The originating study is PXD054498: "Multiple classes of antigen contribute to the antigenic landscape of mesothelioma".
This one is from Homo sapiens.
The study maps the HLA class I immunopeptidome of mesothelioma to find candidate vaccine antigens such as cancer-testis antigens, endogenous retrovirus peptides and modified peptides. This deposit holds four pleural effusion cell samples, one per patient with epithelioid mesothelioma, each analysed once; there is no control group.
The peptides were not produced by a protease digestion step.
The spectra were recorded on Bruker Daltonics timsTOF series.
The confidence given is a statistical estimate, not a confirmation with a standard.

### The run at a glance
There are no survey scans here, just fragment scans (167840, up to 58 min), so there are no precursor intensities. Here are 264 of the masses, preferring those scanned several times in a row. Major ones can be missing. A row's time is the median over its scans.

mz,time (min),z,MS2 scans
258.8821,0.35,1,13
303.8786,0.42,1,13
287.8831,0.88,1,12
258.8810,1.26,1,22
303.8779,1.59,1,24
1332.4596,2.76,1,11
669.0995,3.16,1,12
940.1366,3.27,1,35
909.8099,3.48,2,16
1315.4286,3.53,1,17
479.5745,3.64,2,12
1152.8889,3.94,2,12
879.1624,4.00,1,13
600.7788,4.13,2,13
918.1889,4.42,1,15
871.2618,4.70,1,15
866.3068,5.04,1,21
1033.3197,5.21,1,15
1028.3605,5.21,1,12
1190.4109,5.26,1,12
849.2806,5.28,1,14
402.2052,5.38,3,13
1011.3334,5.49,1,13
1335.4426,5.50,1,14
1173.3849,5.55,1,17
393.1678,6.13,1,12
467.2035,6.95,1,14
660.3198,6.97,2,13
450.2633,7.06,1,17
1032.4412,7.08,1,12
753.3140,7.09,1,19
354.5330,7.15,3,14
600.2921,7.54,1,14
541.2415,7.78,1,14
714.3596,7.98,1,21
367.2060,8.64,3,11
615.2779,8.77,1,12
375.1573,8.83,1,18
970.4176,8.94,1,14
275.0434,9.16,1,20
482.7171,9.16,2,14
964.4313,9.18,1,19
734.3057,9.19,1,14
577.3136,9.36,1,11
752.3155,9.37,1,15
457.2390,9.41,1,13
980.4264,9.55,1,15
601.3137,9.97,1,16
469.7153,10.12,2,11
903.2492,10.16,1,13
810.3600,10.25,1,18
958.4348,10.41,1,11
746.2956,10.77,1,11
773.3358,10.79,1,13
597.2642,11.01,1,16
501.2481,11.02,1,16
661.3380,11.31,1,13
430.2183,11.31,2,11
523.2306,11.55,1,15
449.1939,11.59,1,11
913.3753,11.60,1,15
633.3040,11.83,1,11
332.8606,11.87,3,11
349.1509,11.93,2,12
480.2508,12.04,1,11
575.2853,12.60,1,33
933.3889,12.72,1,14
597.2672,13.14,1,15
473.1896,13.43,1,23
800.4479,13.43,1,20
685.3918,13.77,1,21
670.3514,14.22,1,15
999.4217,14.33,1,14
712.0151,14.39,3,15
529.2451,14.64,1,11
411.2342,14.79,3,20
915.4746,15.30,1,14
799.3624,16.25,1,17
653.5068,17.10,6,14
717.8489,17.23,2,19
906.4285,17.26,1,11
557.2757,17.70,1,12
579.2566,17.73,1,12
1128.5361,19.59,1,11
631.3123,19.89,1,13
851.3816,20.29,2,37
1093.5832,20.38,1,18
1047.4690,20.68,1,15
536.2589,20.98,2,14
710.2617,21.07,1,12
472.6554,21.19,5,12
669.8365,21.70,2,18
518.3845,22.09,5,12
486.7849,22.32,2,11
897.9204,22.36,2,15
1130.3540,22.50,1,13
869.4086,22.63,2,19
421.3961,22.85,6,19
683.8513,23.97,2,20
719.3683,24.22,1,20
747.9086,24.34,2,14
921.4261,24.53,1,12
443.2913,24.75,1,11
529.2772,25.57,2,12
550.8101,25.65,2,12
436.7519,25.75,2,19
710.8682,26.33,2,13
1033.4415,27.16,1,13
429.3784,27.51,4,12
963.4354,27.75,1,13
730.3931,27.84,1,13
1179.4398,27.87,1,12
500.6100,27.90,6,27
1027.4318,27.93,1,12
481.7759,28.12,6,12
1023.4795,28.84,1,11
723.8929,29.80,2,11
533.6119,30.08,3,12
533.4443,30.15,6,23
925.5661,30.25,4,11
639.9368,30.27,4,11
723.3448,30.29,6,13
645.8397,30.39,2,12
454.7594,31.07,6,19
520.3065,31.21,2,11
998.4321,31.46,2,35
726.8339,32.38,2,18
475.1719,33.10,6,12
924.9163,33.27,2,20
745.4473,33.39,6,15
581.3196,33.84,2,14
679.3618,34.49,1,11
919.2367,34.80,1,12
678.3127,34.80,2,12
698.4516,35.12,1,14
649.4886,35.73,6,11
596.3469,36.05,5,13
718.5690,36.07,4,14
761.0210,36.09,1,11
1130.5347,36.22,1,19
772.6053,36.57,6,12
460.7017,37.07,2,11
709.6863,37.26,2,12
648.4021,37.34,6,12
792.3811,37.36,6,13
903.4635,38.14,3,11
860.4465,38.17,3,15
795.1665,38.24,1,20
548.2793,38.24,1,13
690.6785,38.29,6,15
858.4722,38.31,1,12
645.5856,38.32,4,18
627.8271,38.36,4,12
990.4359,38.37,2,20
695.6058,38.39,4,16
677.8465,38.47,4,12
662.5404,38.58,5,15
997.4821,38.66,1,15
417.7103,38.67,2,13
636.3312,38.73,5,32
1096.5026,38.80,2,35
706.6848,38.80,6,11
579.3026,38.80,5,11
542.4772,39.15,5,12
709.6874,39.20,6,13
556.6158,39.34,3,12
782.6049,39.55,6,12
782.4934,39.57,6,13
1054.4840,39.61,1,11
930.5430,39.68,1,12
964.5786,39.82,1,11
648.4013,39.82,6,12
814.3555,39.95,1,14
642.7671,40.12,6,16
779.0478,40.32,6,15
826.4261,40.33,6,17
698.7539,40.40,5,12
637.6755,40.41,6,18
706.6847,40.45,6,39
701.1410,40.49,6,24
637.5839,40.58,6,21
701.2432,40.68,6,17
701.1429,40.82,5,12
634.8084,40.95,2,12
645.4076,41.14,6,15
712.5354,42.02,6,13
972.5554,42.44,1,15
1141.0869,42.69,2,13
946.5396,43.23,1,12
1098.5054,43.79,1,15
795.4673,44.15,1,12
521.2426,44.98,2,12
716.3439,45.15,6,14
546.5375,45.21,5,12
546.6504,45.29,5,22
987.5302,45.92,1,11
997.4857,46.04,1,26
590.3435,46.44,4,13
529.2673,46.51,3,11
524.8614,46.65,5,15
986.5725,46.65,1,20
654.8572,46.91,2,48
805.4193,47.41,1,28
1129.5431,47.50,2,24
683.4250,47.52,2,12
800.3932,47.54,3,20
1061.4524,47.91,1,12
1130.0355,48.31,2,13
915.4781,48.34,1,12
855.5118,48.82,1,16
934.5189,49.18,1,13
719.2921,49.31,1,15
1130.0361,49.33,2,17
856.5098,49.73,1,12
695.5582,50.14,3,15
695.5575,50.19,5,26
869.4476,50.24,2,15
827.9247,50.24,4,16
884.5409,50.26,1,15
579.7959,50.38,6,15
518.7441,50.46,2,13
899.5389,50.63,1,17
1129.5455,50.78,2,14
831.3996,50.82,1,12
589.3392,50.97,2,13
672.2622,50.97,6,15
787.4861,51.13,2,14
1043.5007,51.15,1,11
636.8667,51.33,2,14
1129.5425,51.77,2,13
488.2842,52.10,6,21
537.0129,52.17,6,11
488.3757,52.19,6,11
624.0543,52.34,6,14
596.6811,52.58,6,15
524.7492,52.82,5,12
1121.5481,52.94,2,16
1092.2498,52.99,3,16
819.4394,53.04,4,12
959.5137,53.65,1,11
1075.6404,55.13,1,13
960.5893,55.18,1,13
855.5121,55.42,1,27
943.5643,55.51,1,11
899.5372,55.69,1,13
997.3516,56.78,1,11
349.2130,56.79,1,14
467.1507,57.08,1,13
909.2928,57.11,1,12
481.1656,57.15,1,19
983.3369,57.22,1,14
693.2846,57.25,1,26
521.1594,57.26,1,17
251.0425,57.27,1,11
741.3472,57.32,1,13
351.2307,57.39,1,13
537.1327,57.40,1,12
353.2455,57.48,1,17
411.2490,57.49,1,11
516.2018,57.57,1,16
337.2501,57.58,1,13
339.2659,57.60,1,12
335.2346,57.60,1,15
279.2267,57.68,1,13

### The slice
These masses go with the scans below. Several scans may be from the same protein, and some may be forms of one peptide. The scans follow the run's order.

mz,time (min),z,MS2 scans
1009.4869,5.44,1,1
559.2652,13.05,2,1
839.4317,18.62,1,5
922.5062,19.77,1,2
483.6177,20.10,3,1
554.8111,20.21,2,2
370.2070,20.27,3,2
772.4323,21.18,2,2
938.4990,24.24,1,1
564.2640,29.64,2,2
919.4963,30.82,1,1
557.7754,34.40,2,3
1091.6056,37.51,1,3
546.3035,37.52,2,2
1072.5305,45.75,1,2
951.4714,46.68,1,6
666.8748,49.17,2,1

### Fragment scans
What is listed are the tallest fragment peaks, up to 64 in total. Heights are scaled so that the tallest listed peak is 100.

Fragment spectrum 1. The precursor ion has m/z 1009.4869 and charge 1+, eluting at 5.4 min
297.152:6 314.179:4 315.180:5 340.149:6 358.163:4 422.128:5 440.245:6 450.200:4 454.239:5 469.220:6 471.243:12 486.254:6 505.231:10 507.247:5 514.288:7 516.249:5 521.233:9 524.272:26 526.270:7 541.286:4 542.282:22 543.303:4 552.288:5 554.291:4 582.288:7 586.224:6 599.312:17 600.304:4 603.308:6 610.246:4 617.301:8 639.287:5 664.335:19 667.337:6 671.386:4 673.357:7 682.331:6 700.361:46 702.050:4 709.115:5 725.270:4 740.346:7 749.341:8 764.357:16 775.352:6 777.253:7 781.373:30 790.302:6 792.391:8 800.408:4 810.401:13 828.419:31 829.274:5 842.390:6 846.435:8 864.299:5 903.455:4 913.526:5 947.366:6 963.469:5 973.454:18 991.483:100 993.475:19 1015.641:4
Fragment ions: [(314.179, "internal NKA"), (450.200, "y4-H2O"), (454.239, "b4-NH3"), (471.243, "b4"), (514.288, "a5"), (521.233, "y5-H2O"), (524.272, "b5-H2O"), (542.282, "b5"), (582.288, "b6-NH3"), (599.312, "b6"), (667.337, "y6"), (682.331, "b7-H2O"), (700.361, "b7"), (764.357, "y7-NH3"), (781.373, "y7"), (810.401, "b8-H2O"), (828.419, "b8"), (991.483, "p-H2O")]
Shortlist:
1) EVNKAGTQY 0.99

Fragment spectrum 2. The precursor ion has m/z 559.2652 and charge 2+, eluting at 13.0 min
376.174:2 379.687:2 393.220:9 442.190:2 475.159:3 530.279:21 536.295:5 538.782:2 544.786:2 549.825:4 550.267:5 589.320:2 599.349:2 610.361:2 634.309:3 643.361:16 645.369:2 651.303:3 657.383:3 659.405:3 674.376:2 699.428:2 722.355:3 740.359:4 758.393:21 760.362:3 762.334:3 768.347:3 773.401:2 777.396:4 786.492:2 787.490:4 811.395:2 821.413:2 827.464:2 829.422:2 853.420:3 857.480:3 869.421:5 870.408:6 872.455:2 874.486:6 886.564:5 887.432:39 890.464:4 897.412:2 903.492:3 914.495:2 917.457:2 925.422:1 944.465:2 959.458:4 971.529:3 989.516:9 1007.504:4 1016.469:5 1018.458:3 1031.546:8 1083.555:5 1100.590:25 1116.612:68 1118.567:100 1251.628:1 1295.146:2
Fragment ions: [(393.220, "y3"), (475.159, "b4"), (530.279, "y4"), (550.267, "p-H2O++"), (643.361, "y5"), (758.393, "y6"), (869.421, "y7-H2O"), (870.408, "y7-NH3"), (887.432, "y7"), (1016.469, "y8")]
Shortlist:
1) TEEDIHRAF 0.99
Probably co-isolated: EVLNRSKSW, charge 2, m/z 559.80; its peaks: y6 777.396, b7 827.464, y7 890.464, b8 914.495

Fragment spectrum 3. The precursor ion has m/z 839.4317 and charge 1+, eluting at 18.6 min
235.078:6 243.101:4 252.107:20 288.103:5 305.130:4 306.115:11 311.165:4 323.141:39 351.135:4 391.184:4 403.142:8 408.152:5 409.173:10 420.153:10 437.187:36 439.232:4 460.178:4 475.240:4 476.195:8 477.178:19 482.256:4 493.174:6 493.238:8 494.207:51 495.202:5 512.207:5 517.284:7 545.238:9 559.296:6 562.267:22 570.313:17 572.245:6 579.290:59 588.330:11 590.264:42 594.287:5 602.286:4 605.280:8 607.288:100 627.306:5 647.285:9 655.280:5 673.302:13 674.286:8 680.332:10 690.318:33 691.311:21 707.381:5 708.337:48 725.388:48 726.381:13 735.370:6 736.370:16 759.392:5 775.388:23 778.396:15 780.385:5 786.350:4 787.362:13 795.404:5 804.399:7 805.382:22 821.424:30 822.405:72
Fragment ions: [(252.107, "b2"), (323.141, "b3"), (437.187, "b4"), (476.195, "b5-H2O"), (477.178, "b5-NH3"), (494.207, "b5"), (495.202, "b5 13C"), (579.290, "a6"), (588.330, "y6"), (590.264, "b6-NH3"), (607.288, "b6"), (680.332, "a7"), (691.311, "b7-NH3"), (707.381, "y7-H2O"), (708.337, "b7"), (725.388, "y7"), (726.381, "y7 13C"), (821.424, "p-H2O"), (822.405, "p-NH3")]
Shortlist:
1) NHANGLTL 0.99

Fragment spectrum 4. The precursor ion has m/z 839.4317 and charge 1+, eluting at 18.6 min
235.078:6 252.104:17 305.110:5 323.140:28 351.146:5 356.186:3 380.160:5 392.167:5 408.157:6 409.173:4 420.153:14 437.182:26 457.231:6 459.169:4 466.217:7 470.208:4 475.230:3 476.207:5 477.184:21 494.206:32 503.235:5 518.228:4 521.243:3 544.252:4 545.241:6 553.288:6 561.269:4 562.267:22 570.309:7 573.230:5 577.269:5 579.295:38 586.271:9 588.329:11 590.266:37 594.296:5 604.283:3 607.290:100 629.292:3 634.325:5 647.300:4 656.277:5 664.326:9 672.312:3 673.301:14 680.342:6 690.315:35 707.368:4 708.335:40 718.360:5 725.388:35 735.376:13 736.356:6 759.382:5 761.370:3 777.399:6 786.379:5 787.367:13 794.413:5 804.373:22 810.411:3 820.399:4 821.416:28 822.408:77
The same precursor as scan 3 and at about the same time. Recurring here: scan 3's b2, b3, b4, b5, b6, b7, y6 and y7.
Fragment ions: [(252.104, "b2"), (323.140, "b3"), (356.186, "internal ANGL"), (380.160, "internal HANG"), (420.153, "b4-NH3"), (437.182, "b4"), (466.217, "a5"), (477.184, "b5-NH3"), (494.206, "b5"), (570.309, "y6-H2O"), (579.295, "a6"), (588.329, "y6"), (590.266, "b6-NH3"), (607.290, "b6"), (680.342, "a7"), (690.315, "b7-H2O"), (707.368, "y7-H2O"), (708.335, "b7"), (725.388, "y7"), (821.416, "p-H2O"), (822.408, "p-NH3")]
Shortlist:
1) NHANGLTL 0.99

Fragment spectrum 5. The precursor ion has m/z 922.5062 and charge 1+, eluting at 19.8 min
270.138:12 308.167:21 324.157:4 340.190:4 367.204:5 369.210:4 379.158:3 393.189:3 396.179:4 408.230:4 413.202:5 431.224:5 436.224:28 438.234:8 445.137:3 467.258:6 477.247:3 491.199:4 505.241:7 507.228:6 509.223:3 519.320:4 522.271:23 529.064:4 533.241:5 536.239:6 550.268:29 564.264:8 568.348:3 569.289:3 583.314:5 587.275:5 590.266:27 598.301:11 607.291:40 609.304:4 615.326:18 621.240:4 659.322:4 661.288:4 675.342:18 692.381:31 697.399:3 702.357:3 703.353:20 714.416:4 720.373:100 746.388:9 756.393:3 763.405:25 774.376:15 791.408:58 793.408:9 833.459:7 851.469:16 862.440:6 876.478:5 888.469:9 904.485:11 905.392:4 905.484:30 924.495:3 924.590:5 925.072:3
Fragment ions: [(308.167, "b3"), (408.230, "a4"), (436.224, "b4"), (522.271, "a5"), (533.241, "b5-NH3"), (550.268, "b5"), (590.266, "b6-NH3"), (598.301, "y6-NH3"), (607.291, "b6"), (615.326, "y6"), (692.381, "a7"), (697.399, "y7-NH3"), (702.357, "b7-H2O"), (703.353, "b7-NH3"), (714.416, "y7"), (720.373, "b7"), (763.405, "a8"), (774.376, "b8-NH3"), (791.408, "b8"), (851.469, "y8"), (904.485, "p-H2O"), (905.484, "p-NH3")]
Shortlist:
1) AHVQNGIAL 0.99

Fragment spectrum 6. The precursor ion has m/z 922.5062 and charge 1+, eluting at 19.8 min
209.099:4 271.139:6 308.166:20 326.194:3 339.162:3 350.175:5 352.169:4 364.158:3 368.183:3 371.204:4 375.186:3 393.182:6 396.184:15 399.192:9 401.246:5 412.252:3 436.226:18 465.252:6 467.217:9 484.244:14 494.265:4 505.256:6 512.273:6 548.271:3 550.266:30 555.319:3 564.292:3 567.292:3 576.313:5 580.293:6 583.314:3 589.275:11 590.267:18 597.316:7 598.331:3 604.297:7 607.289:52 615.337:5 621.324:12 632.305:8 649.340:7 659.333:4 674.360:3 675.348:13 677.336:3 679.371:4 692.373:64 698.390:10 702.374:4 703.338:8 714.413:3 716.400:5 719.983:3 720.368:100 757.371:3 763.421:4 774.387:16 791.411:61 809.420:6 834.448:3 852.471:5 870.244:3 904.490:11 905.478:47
The same precursor as scan 5 and at about the same time. Shared peaks include that scan's b3, b4, b5, b6, b7, b8, y6 and y7.
Fragment ions: [(209.099, "b2"), (308.166, "b3"), (399.192, "internal VQNG"), (436.226, "b4"), (550.266, "b5"), (589.275, "b6-H2O"), (590.267, "b6-NH3"), (607.289, "b6"), (615.337, "y6"), (692.373, "a7"), (702.374, "b7-H2O"), (703.338, "b7-NH3"), (714.413, "y7"), (720.368, "b7"), (763.421, "a8"), (774.387, "b8-NH3"), (791.411, "b8"), (834.448, "y8-NH3"), (904.490, "p-H2O"), (905.478, "p-NH3")]
Shortlist:
1) AHVQNGIAL 0.99

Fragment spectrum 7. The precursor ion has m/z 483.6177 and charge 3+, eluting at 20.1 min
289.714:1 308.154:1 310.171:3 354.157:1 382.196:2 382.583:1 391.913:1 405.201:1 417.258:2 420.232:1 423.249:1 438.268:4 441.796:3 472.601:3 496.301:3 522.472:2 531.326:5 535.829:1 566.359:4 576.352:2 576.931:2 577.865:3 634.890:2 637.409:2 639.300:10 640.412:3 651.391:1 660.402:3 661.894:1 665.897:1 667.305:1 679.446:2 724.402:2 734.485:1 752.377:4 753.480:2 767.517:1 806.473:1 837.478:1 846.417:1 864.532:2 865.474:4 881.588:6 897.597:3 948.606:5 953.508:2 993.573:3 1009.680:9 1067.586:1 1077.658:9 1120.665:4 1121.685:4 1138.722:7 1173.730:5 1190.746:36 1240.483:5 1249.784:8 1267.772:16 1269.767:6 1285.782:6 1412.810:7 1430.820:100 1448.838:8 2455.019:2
Fragment ions: [(310.171, "y2"), (354.157, "b3-H2O"), (438.268, "y3"), (566.359, "y4"), (639.300, "b5-H2O"), (651.391, "y10-H2O++"), (660.402, "y10++"), (679.446, "y5"), (752.377, "b6-H2O"), (865.474, "b7-H2O"), (948.606, "y7"), (993.573, "b8-H2O"), (1077.658, "y8"), (1121.685, "b9-H2O"), (1173.730, "y9-NH3"), (1190.746, "y9"), (1249.784, "b10-H2O"), (1267.772, "b10"), (1448.838, "p")]
Shortlist:
1) EELERLLKKKY 0.99

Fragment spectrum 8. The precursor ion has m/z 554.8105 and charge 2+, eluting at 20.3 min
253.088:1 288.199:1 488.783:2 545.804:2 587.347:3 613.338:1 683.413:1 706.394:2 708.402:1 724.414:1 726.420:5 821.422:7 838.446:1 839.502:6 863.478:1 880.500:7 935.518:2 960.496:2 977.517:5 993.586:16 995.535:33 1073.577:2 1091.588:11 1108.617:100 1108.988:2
Fragment ions: [(253.088, "b2"), (288.199, "y2"), (488.783, "y8-NH3++"), (545.804, "p-H2O++"), (587.347, "y5"), (706.394, "b6"), (726.420, "y6-NH3"), (821.422, "b7"), (839.502, "y7-NH3"), (960.496, "b8-NH3"), (977.517, "b8"), (993.586, "y8"), (1108.617, "p")]
Shortlist:
1) DHIRALDRL 0.99

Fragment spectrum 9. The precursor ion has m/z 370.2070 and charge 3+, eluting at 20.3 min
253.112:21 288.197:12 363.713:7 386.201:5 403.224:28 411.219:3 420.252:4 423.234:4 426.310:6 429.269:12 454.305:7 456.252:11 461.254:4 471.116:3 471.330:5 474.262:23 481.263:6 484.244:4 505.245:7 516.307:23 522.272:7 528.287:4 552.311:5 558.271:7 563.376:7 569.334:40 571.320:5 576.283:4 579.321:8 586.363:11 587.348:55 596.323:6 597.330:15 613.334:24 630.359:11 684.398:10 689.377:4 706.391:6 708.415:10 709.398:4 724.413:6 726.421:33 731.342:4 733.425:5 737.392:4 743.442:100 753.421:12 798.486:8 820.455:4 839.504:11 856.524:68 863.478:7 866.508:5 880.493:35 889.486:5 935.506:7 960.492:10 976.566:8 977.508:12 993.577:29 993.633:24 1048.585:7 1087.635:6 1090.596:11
The same neutral mass as scan 8, at another charge and at about the same time. Shared peaks include scan 8's b6, b8, y2, y5 and y8.
Fragment ions: [(288.197, "y2"), (363.713, "y6-NH3++"), (386.201, "y3-NH3"), (403.224, "y3"), (420.252, "y7-NH3++"), (454.305, "internal IRAL"), (456.252, "internal RALD"), (505.245, "b4-NH3"), (516.307, "y4"), (522.272, "b4"), (569.334, "y5-H2O"), (576.283, "b5-NH3"), (587.348, "y5"), (706.391, "b6"), (726.421, "y6-NH3"), (743.442, "y6"), (839.504, "y7-NH3"), (856.524, "y7"), (960.492, "b8-NH3"), (976.566, "y8-NH3"), (977.508, "b8"), (993.577, "y8")]
Shortlist:
1) DHIRALDRL 0.99

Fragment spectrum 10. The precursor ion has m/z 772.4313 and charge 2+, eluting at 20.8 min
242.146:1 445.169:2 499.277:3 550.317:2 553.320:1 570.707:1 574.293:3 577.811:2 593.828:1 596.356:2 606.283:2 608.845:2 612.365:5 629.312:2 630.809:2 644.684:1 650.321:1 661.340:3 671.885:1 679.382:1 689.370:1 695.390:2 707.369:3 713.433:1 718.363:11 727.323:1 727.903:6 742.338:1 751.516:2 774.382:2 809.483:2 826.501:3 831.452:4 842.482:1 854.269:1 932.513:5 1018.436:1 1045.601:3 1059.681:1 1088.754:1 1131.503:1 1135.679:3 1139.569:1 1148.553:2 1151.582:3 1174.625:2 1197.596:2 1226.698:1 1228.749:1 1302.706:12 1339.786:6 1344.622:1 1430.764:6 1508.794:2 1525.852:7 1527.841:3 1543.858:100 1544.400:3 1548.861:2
Fragment ions: [(242.146, "b2"), (499.277, "b4"), (612.365, "b5"), (661.340, "y6"), (695.390, "b6-H2O"), (707.369, "y13-NH3++"), (713.433, "b6"), (718.363, "y7"), (727.903, "b13++"), (809.483, "b7-NH3"), (826.501, "b7"), (831.452, "y8"), (932.513, "y9"), (1045.601, "y10"), (1174.625, "y11"), (1302.706, "y12"), (1339.786, "b12"), (1430.764, "y13"), (1543.858, "p")]
Shortlist:
1) IQKELTIGSKLQDA 0.99

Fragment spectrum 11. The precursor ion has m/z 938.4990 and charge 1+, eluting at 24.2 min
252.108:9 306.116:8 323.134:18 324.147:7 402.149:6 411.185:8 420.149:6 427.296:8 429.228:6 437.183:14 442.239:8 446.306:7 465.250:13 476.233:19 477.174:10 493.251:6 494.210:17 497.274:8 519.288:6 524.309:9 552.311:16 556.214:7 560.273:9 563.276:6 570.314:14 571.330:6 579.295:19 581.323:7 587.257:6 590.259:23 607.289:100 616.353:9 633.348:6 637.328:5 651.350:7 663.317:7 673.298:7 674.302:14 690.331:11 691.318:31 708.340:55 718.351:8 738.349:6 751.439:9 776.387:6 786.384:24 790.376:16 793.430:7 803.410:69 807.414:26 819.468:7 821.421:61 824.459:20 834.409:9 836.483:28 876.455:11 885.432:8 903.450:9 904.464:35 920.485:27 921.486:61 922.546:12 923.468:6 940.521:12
Relative to scan 3, this peptide measures about 99.07 Da heavier. Recurring here: scan 3's b2, b4, b5, b6 and b7. Moved by the same mass: scan 3's y7 to 824.459 (y8 here).
Fragment ions: [(252.108, "b2"), (427.296, "y4-H2O"), (437.183, "b4"), (477.174, "b5-NH3"), (494.210, "b5"), (579.295, "a6"), (590.259, "b6-NH3"), (607.289, "b6"), (616.353, "y6"), (690.331, "b7-H2O"), (691.318, "b7-NH3"), (708.340, "b7"), (793.430, "a8"), (803.410, "b8-H2O"), (807.414, "y8-NH3"), (821.421, "b8"), (824.459, "y8"), (920.485, "p-H2O"), (921.486, "p-NH3")]
Shortlist:
1) NHANGLTLV 0.99

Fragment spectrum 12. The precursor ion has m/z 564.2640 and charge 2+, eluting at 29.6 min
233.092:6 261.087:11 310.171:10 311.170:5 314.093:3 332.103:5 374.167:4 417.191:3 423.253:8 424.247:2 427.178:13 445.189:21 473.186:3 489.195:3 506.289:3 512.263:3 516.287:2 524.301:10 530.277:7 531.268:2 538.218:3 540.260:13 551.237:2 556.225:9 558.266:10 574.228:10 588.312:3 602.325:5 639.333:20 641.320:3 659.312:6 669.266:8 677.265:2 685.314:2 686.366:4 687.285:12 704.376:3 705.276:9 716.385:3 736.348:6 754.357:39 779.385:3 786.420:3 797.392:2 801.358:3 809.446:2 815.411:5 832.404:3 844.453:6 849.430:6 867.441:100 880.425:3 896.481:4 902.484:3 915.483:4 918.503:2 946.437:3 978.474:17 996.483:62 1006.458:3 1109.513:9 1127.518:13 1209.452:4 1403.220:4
Fragment ions: [(233.092, "a2"), (261.087, "b2"), (310.171, "y2"), (311.170, "y5-H2O++"), (314.093, "internal DDT-H2O"), (332.103, "internal DDT"), (374.167, "b3"), (423.253, "y3"), (445.189, "internal LDDT"), (473.186, "internal ELDD"), (489.195, "b4"), (506.289, "y4-H2O"), (524.301, "y4"), (639.333, "y5"), (677.265, "a6"), (705.276, "b6"), (736.348, "y6-H2O"), (754.357, "y6"), (849.430, "y7-H2O"), (867.441, "y7"), (946.437, "b8"), (978.474, "y8-H2O"), (996.483, "y8"), (1127.518, "p")]
Shortlist:
1) MELDDTLKY 0.99

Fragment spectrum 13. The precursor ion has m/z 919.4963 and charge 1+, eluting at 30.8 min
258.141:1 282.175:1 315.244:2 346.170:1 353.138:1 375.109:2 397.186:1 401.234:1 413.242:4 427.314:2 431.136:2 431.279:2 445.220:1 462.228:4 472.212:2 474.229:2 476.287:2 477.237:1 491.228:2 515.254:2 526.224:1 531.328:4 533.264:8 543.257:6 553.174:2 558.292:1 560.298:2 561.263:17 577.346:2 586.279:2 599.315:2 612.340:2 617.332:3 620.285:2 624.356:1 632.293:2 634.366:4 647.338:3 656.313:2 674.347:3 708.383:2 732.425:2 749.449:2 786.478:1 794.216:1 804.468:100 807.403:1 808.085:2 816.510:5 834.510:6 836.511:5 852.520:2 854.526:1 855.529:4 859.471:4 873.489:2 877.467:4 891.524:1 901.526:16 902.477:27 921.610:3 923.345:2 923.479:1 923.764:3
Fragment ions: [(258.141, "a3"), (472.212, "b5-H2O"), (533.264, "a6"), (543.257, "b6-H2O"), (561.263, "b6"), (577.346, "y5"), (617.332, "y6-NH3"), (634.366, "y6"), (674.347, "b7"), (804.468, "y8")]
Shortlist:
1) DGIGFAIAR 0.99

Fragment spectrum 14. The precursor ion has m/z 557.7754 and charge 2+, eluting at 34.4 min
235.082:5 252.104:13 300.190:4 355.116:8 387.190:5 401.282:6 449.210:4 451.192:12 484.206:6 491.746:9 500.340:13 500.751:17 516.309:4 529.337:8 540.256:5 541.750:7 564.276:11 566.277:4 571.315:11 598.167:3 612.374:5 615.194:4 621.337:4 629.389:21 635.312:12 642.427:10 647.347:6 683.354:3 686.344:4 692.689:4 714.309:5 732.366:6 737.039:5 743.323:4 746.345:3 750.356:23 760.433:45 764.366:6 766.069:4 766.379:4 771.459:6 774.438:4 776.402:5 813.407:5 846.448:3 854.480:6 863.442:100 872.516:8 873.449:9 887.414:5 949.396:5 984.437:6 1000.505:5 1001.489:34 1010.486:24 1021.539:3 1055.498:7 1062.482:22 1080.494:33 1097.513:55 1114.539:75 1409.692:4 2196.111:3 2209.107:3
Fragment ions: [(235.082, "b2-NH3"), (252.104, "b2"), (355.116, "b3"), (401.282, "y3"), (491.746, "y8-H2O++"), (500.340, "y4"), (500.751, "y8++"), (598.167, "b5-NH3"), (612.374, "y5-NH3"), (615.194, "b5"), (629.389, "y5"), (760.433, "y6"), (863.442, "y7"), (1000.505, "y8"), (1114.539, "p")]
Shortlist:
1) NHCMEVIRL 0.99
Probably co-isolated: EITELILQR, charge 2, m/z 557.82; its peaks: y4 529.337, y5 642.427, y6 771.459, y7 872.516

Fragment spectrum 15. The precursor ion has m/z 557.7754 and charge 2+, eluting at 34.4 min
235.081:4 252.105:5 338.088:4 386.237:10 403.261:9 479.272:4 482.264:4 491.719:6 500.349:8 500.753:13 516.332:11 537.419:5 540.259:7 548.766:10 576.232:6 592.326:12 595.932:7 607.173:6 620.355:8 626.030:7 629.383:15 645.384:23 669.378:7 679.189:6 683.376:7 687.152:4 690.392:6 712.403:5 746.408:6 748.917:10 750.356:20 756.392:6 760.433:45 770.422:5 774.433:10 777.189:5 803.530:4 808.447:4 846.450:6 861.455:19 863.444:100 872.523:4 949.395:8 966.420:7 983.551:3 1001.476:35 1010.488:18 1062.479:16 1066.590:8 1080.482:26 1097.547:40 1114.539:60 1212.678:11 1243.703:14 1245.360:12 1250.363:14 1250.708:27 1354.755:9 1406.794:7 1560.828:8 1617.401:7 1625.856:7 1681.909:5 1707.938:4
Same precursor as scan 14 and at about the same time. Shared peaks include scan 14's b2, y4, y5, y6, y7 and y8++.
Fragment ions: [(235.081, "b2-NH3"), (252.105, "b2"), (338.088, "b3-NH3"), (500.349, "y4"), (500.753, "y8++"), (548.766, "p-H2O++"), (629.383, "y5"), (760.433, "y6"), (863.444, "y7"), (966.420, "b8-NH3"), (1114.539, "p")]
Shortlist:
1) NHCMEVIRL 0.99

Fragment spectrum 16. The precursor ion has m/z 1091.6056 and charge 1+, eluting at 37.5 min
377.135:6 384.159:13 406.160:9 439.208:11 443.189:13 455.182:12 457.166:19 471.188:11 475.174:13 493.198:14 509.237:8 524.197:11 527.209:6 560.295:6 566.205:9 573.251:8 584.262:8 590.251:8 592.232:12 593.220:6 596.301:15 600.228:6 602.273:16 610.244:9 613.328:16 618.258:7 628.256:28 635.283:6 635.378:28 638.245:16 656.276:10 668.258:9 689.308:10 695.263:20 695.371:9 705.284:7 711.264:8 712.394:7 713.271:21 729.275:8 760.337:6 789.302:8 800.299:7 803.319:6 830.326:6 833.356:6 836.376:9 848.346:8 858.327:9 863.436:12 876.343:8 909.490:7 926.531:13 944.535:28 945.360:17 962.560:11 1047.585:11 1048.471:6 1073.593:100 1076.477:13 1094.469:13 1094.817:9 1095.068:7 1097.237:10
Fragment ions: [(439.208, "b4-H2O"), (596.301, "b5-NH3"), (613.328, "b5"), (635.378, "y5"), (695.371, "b6-NH3"), (712.394, "b6"), (909.490, "b8-NH3"), (926.531, "b8"), (944.535, "y8-H2O"), (962.560, "y8"), (1073.593, "p-H2O")]
Shortlist:
1) EVVERVLTF 0.99

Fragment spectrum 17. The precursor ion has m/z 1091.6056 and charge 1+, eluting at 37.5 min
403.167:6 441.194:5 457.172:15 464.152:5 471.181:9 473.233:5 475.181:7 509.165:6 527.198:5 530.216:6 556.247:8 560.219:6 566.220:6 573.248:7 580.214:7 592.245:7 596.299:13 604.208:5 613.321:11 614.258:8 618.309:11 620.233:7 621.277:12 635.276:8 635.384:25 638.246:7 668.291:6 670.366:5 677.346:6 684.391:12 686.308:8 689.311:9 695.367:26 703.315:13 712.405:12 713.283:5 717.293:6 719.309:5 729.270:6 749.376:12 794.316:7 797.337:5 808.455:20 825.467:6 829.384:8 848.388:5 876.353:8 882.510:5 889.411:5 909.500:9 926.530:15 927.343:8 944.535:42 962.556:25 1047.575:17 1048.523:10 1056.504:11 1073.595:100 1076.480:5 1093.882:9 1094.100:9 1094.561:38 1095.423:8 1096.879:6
The same precursor as scan 16 and at about the same time. Shared peaks include scan 16's b5, b6, b8, y5 and y8.
Fragment ions: [(596.299, "b5-NH3"), (613.321, "b5"), (635.384, "y5"), (684.391, "a6"), (695.367, "b6-NH3"), (712.405, "b6"), (808.455, "b7-NH3"), (825.467, "b7"), (909.500, "b8-NH3"), (926.530, "b8"), (944.535, "y8-H2O"), (962.556, "y8"), (1073.595, "p-H2O")]
Shortlist:
1) EVVERVLTF 0.99

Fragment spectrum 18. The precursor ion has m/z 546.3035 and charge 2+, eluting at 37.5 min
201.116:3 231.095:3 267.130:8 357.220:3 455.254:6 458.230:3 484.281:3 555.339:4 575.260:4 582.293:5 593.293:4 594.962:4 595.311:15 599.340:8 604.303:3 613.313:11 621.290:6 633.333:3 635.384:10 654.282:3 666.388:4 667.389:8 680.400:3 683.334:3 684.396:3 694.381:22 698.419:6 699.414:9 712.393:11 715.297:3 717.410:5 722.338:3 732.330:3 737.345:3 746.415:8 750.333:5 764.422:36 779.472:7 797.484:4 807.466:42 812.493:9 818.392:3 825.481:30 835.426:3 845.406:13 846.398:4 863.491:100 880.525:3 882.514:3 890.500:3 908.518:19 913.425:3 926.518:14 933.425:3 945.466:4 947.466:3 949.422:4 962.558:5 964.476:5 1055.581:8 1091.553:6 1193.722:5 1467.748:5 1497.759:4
Same neutral mass as scan 16, at another charge and at about the same time. The peaks in common include scan 16's b5, b6, b8, y5 and y8.
Fragment ions: [(201.116, "a2"), (267.130, "y2"), (455.254, "b8-NH3++"), (484.281, "internal VVER"), (595.311, "b5-H2O"), (613.313, "b5"), (635.384, "y5"), (684.396, "a6"), (694.381, "b6-H2O"), (712.393, "b6"), (746.415, "y6-H2O"), (764.422, "y6"), (797.484, "a7"), (807.466, "b7-H2O"), (825.481, "b7"), (863.491, "y7"), (908.518, "b8-H2O"), (926.518, "b8"), (962.558, "y8")]
Shortlist:
1) EVVERVLTF 0.99

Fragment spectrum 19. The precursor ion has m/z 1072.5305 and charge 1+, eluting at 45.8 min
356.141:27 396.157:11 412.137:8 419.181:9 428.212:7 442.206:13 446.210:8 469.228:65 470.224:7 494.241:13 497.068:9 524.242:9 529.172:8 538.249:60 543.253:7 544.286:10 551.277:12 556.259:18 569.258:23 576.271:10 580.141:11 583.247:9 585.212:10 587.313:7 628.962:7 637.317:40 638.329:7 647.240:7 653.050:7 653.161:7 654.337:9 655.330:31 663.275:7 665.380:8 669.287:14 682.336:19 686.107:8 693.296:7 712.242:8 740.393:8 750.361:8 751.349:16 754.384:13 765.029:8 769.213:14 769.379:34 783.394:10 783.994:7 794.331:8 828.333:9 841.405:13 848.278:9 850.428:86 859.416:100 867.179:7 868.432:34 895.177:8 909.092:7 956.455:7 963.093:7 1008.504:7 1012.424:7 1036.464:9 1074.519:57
Fragment ions: [(356.141, "internal PEE"), (469.228, "internal PEEL"), (470.224, "internal PEEL 13C"), (556.259, "internal PEELS"), (569.258, "b5"), (654.337, "a6"), (655.330, "internal PEELSV"), (682.336, "b6"), (751.349, "b7-H2O"), (769.379, "b7"), (841.405, "y7-H2O"), (850.428, "b8-H2O"), (859.416, "y7"), (868.432, "b8")]
Shortlist:
1) NVPEELSVW 0.99

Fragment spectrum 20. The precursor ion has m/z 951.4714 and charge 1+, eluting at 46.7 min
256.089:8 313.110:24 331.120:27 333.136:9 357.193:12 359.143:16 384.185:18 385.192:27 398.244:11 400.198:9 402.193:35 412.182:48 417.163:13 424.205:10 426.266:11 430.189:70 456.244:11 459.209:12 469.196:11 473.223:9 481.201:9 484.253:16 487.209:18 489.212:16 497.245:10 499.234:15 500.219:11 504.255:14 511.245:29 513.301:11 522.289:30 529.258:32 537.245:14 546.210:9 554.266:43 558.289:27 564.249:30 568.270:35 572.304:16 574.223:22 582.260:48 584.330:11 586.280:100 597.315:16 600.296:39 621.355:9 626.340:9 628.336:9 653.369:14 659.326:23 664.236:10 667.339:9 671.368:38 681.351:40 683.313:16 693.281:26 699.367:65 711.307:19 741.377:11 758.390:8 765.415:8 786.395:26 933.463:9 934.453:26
Fragment ions: [(331.120, "b4"), (402.193, "a5"), (412.182, "b5-H2O"), (430.189, "b5"), (511.245, "b6-H2O"), (522.289, "y5"), (529.258, "b6"), (558.289, "a7"), (568.270, "b7-H2O"), (586.280, "b7"), (621.355, "y6"), (671.368, "a8"), (681.351, "b8-H2O"), (699.367, "b8"), (758.390, "a9"), (765.415, "y8"), (786.395, "b9"), (933.463, "p-H2O"), (934.453, "p-NH3")]
Shortlist:
1) DASGVVGLSF 0.99

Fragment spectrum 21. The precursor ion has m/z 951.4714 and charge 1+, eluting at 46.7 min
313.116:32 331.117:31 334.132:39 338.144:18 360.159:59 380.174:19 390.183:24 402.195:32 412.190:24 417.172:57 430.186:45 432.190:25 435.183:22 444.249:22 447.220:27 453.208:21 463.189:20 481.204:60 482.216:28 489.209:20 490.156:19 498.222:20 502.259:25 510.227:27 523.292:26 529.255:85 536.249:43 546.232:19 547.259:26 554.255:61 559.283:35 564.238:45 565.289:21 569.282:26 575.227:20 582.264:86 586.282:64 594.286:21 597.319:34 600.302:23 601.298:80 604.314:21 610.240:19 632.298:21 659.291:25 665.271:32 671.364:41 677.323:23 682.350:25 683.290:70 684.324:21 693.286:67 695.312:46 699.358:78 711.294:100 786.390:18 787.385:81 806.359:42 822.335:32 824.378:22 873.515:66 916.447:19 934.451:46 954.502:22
Same precursor as scan 20 and at about the same time. The peaks in common include that scan's b4, b5, b6, b7, b8 and b9.
Fragment ions: [(331.117, "b4"), (402.195, "a5"), (430.186, "b5"), (529.255, "b6"), (586.282, "b7"), (671.364, "a8"), (699.358, "b8"), (786.390, "b9"), (934.451, "p-NH3")]
Shortlist:
1) DASGVVGLSF 0.98

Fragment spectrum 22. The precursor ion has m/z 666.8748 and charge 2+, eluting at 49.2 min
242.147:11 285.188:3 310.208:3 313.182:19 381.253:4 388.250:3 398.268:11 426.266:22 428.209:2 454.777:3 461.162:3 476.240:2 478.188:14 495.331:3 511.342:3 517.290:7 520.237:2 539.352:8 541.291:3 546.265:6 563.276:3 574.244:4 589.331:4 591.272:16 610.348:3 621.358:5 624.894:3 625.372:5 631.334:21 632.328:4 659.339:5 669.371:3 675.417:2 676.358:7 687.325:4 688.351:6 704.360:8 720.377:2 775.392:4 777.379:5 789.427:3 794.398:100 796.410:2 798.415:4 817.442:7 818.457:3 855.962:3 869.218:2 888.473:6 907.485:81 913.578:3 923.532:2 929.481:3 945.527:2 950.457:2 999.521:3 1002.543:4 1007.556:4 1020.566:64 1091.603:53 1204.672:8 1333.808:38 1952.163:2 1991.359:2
Fragment ions: [(242.147, "b3"), (285.188, "a4"), (313.182, "b4"), (388.250, "y4"), (398.268, "a5"), (426.266, "b5"), (428.209, "internal NEAL"), (478.188, "internal YNEA"), (517.290, "y5"), (520.237, "internal IYNE"), (539.352, "b6"), (631.334, "y6"), (632.328, "y6 13C"), (777.379, "y7-NH3"), (794.398, "y7"), (907.485, "y8"), (999.521, "b10-NH3"), (1002.543, "y9-H2O"), (1020.566, "y9"), (1091.603, "y10"), (1204.672, "y11")]
Shortlist:
1) GALALIYNEALKG 0.99

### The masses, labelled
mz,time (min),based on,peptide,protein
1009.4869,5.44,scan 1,EVNKAGTQY,SERPINB9
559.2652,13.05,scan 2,TEEDIHRAF,SERPINB9
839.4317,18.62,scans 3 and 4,NHANGLTL,PPP2CA (or a close relative)
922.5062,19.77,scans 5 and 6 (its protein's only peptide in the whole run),AHVQNGIAL,RAB3GAP2 (rests on one peptide)
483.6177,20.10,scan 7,EELERLLKKKY,TOB2 (or a close relative)
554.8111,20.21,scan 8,DHIRALDRL,PPP2CA (or a close relative)
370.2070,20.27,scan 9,DHIRALDRL,PPP2CA (or a close relative)
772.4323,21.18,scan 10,IQKELTIGSKLQDA,S100A6
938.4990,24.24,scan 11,NHANGLTLV,PPP2CA (or a close relative)
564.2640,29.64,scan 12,MELDDTLKY,PPP2CA (or a close relative)
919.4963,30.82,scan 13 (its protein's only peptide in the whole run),DGIGFAIAR,DHRS4L2 (or a close relative) (rests on one peptide)
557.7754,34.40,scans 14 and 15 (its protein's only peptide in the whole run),NHCMEVIRL,ZNG1E (or a close relative) (rests on one peptide)
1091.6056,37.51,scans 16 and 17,EVVERVLTF,FBXO22
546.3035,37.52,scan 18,EVVERVLTF,FBXO22
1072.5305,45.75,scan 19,NVPEELSVW,TOB2
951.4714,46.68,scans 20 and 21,DASGVVGLSF,FBXO22
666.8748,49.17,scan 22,GALALIYNEALKG,S100A6

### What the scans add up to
- Scans 1 and 2: 2 peptides of Serpin B9 (SERPINB9, P50453). These scans cover residues 62-70 and 76-84 of its 376 residues.
- Scans 3, 4, 8, 9, 11 and 12: 4 peptides of Serine/threonine-protein phosphatase 2A catalytic subunit alpha isoform (PPP2CA, P67775). These scans cover residues 178-186, 229-237 and 276-284 of its 309 residues. Each could also come from a close relative.
- Scans 7 and 19: 2 peptides of Protein Tob2 (TOB2, Q14106). These scans cover residues 30-40 and 85-93 of its 344 residues. 1 of the peptides could also come from a close relative.
- Scans 10 and 22: 2 peptides of Protein S100-A6 (S100A6, P06703). These scans cover residues 38-51 and 78-90 of its 90 residues.
- Scans 16, 17, 18, 20 and 21: 2 peptides of F-box only protein 22 (FBXO22, Q8NEZ5). These scans cover residues 28-36 and 271-280 of its 403 residues.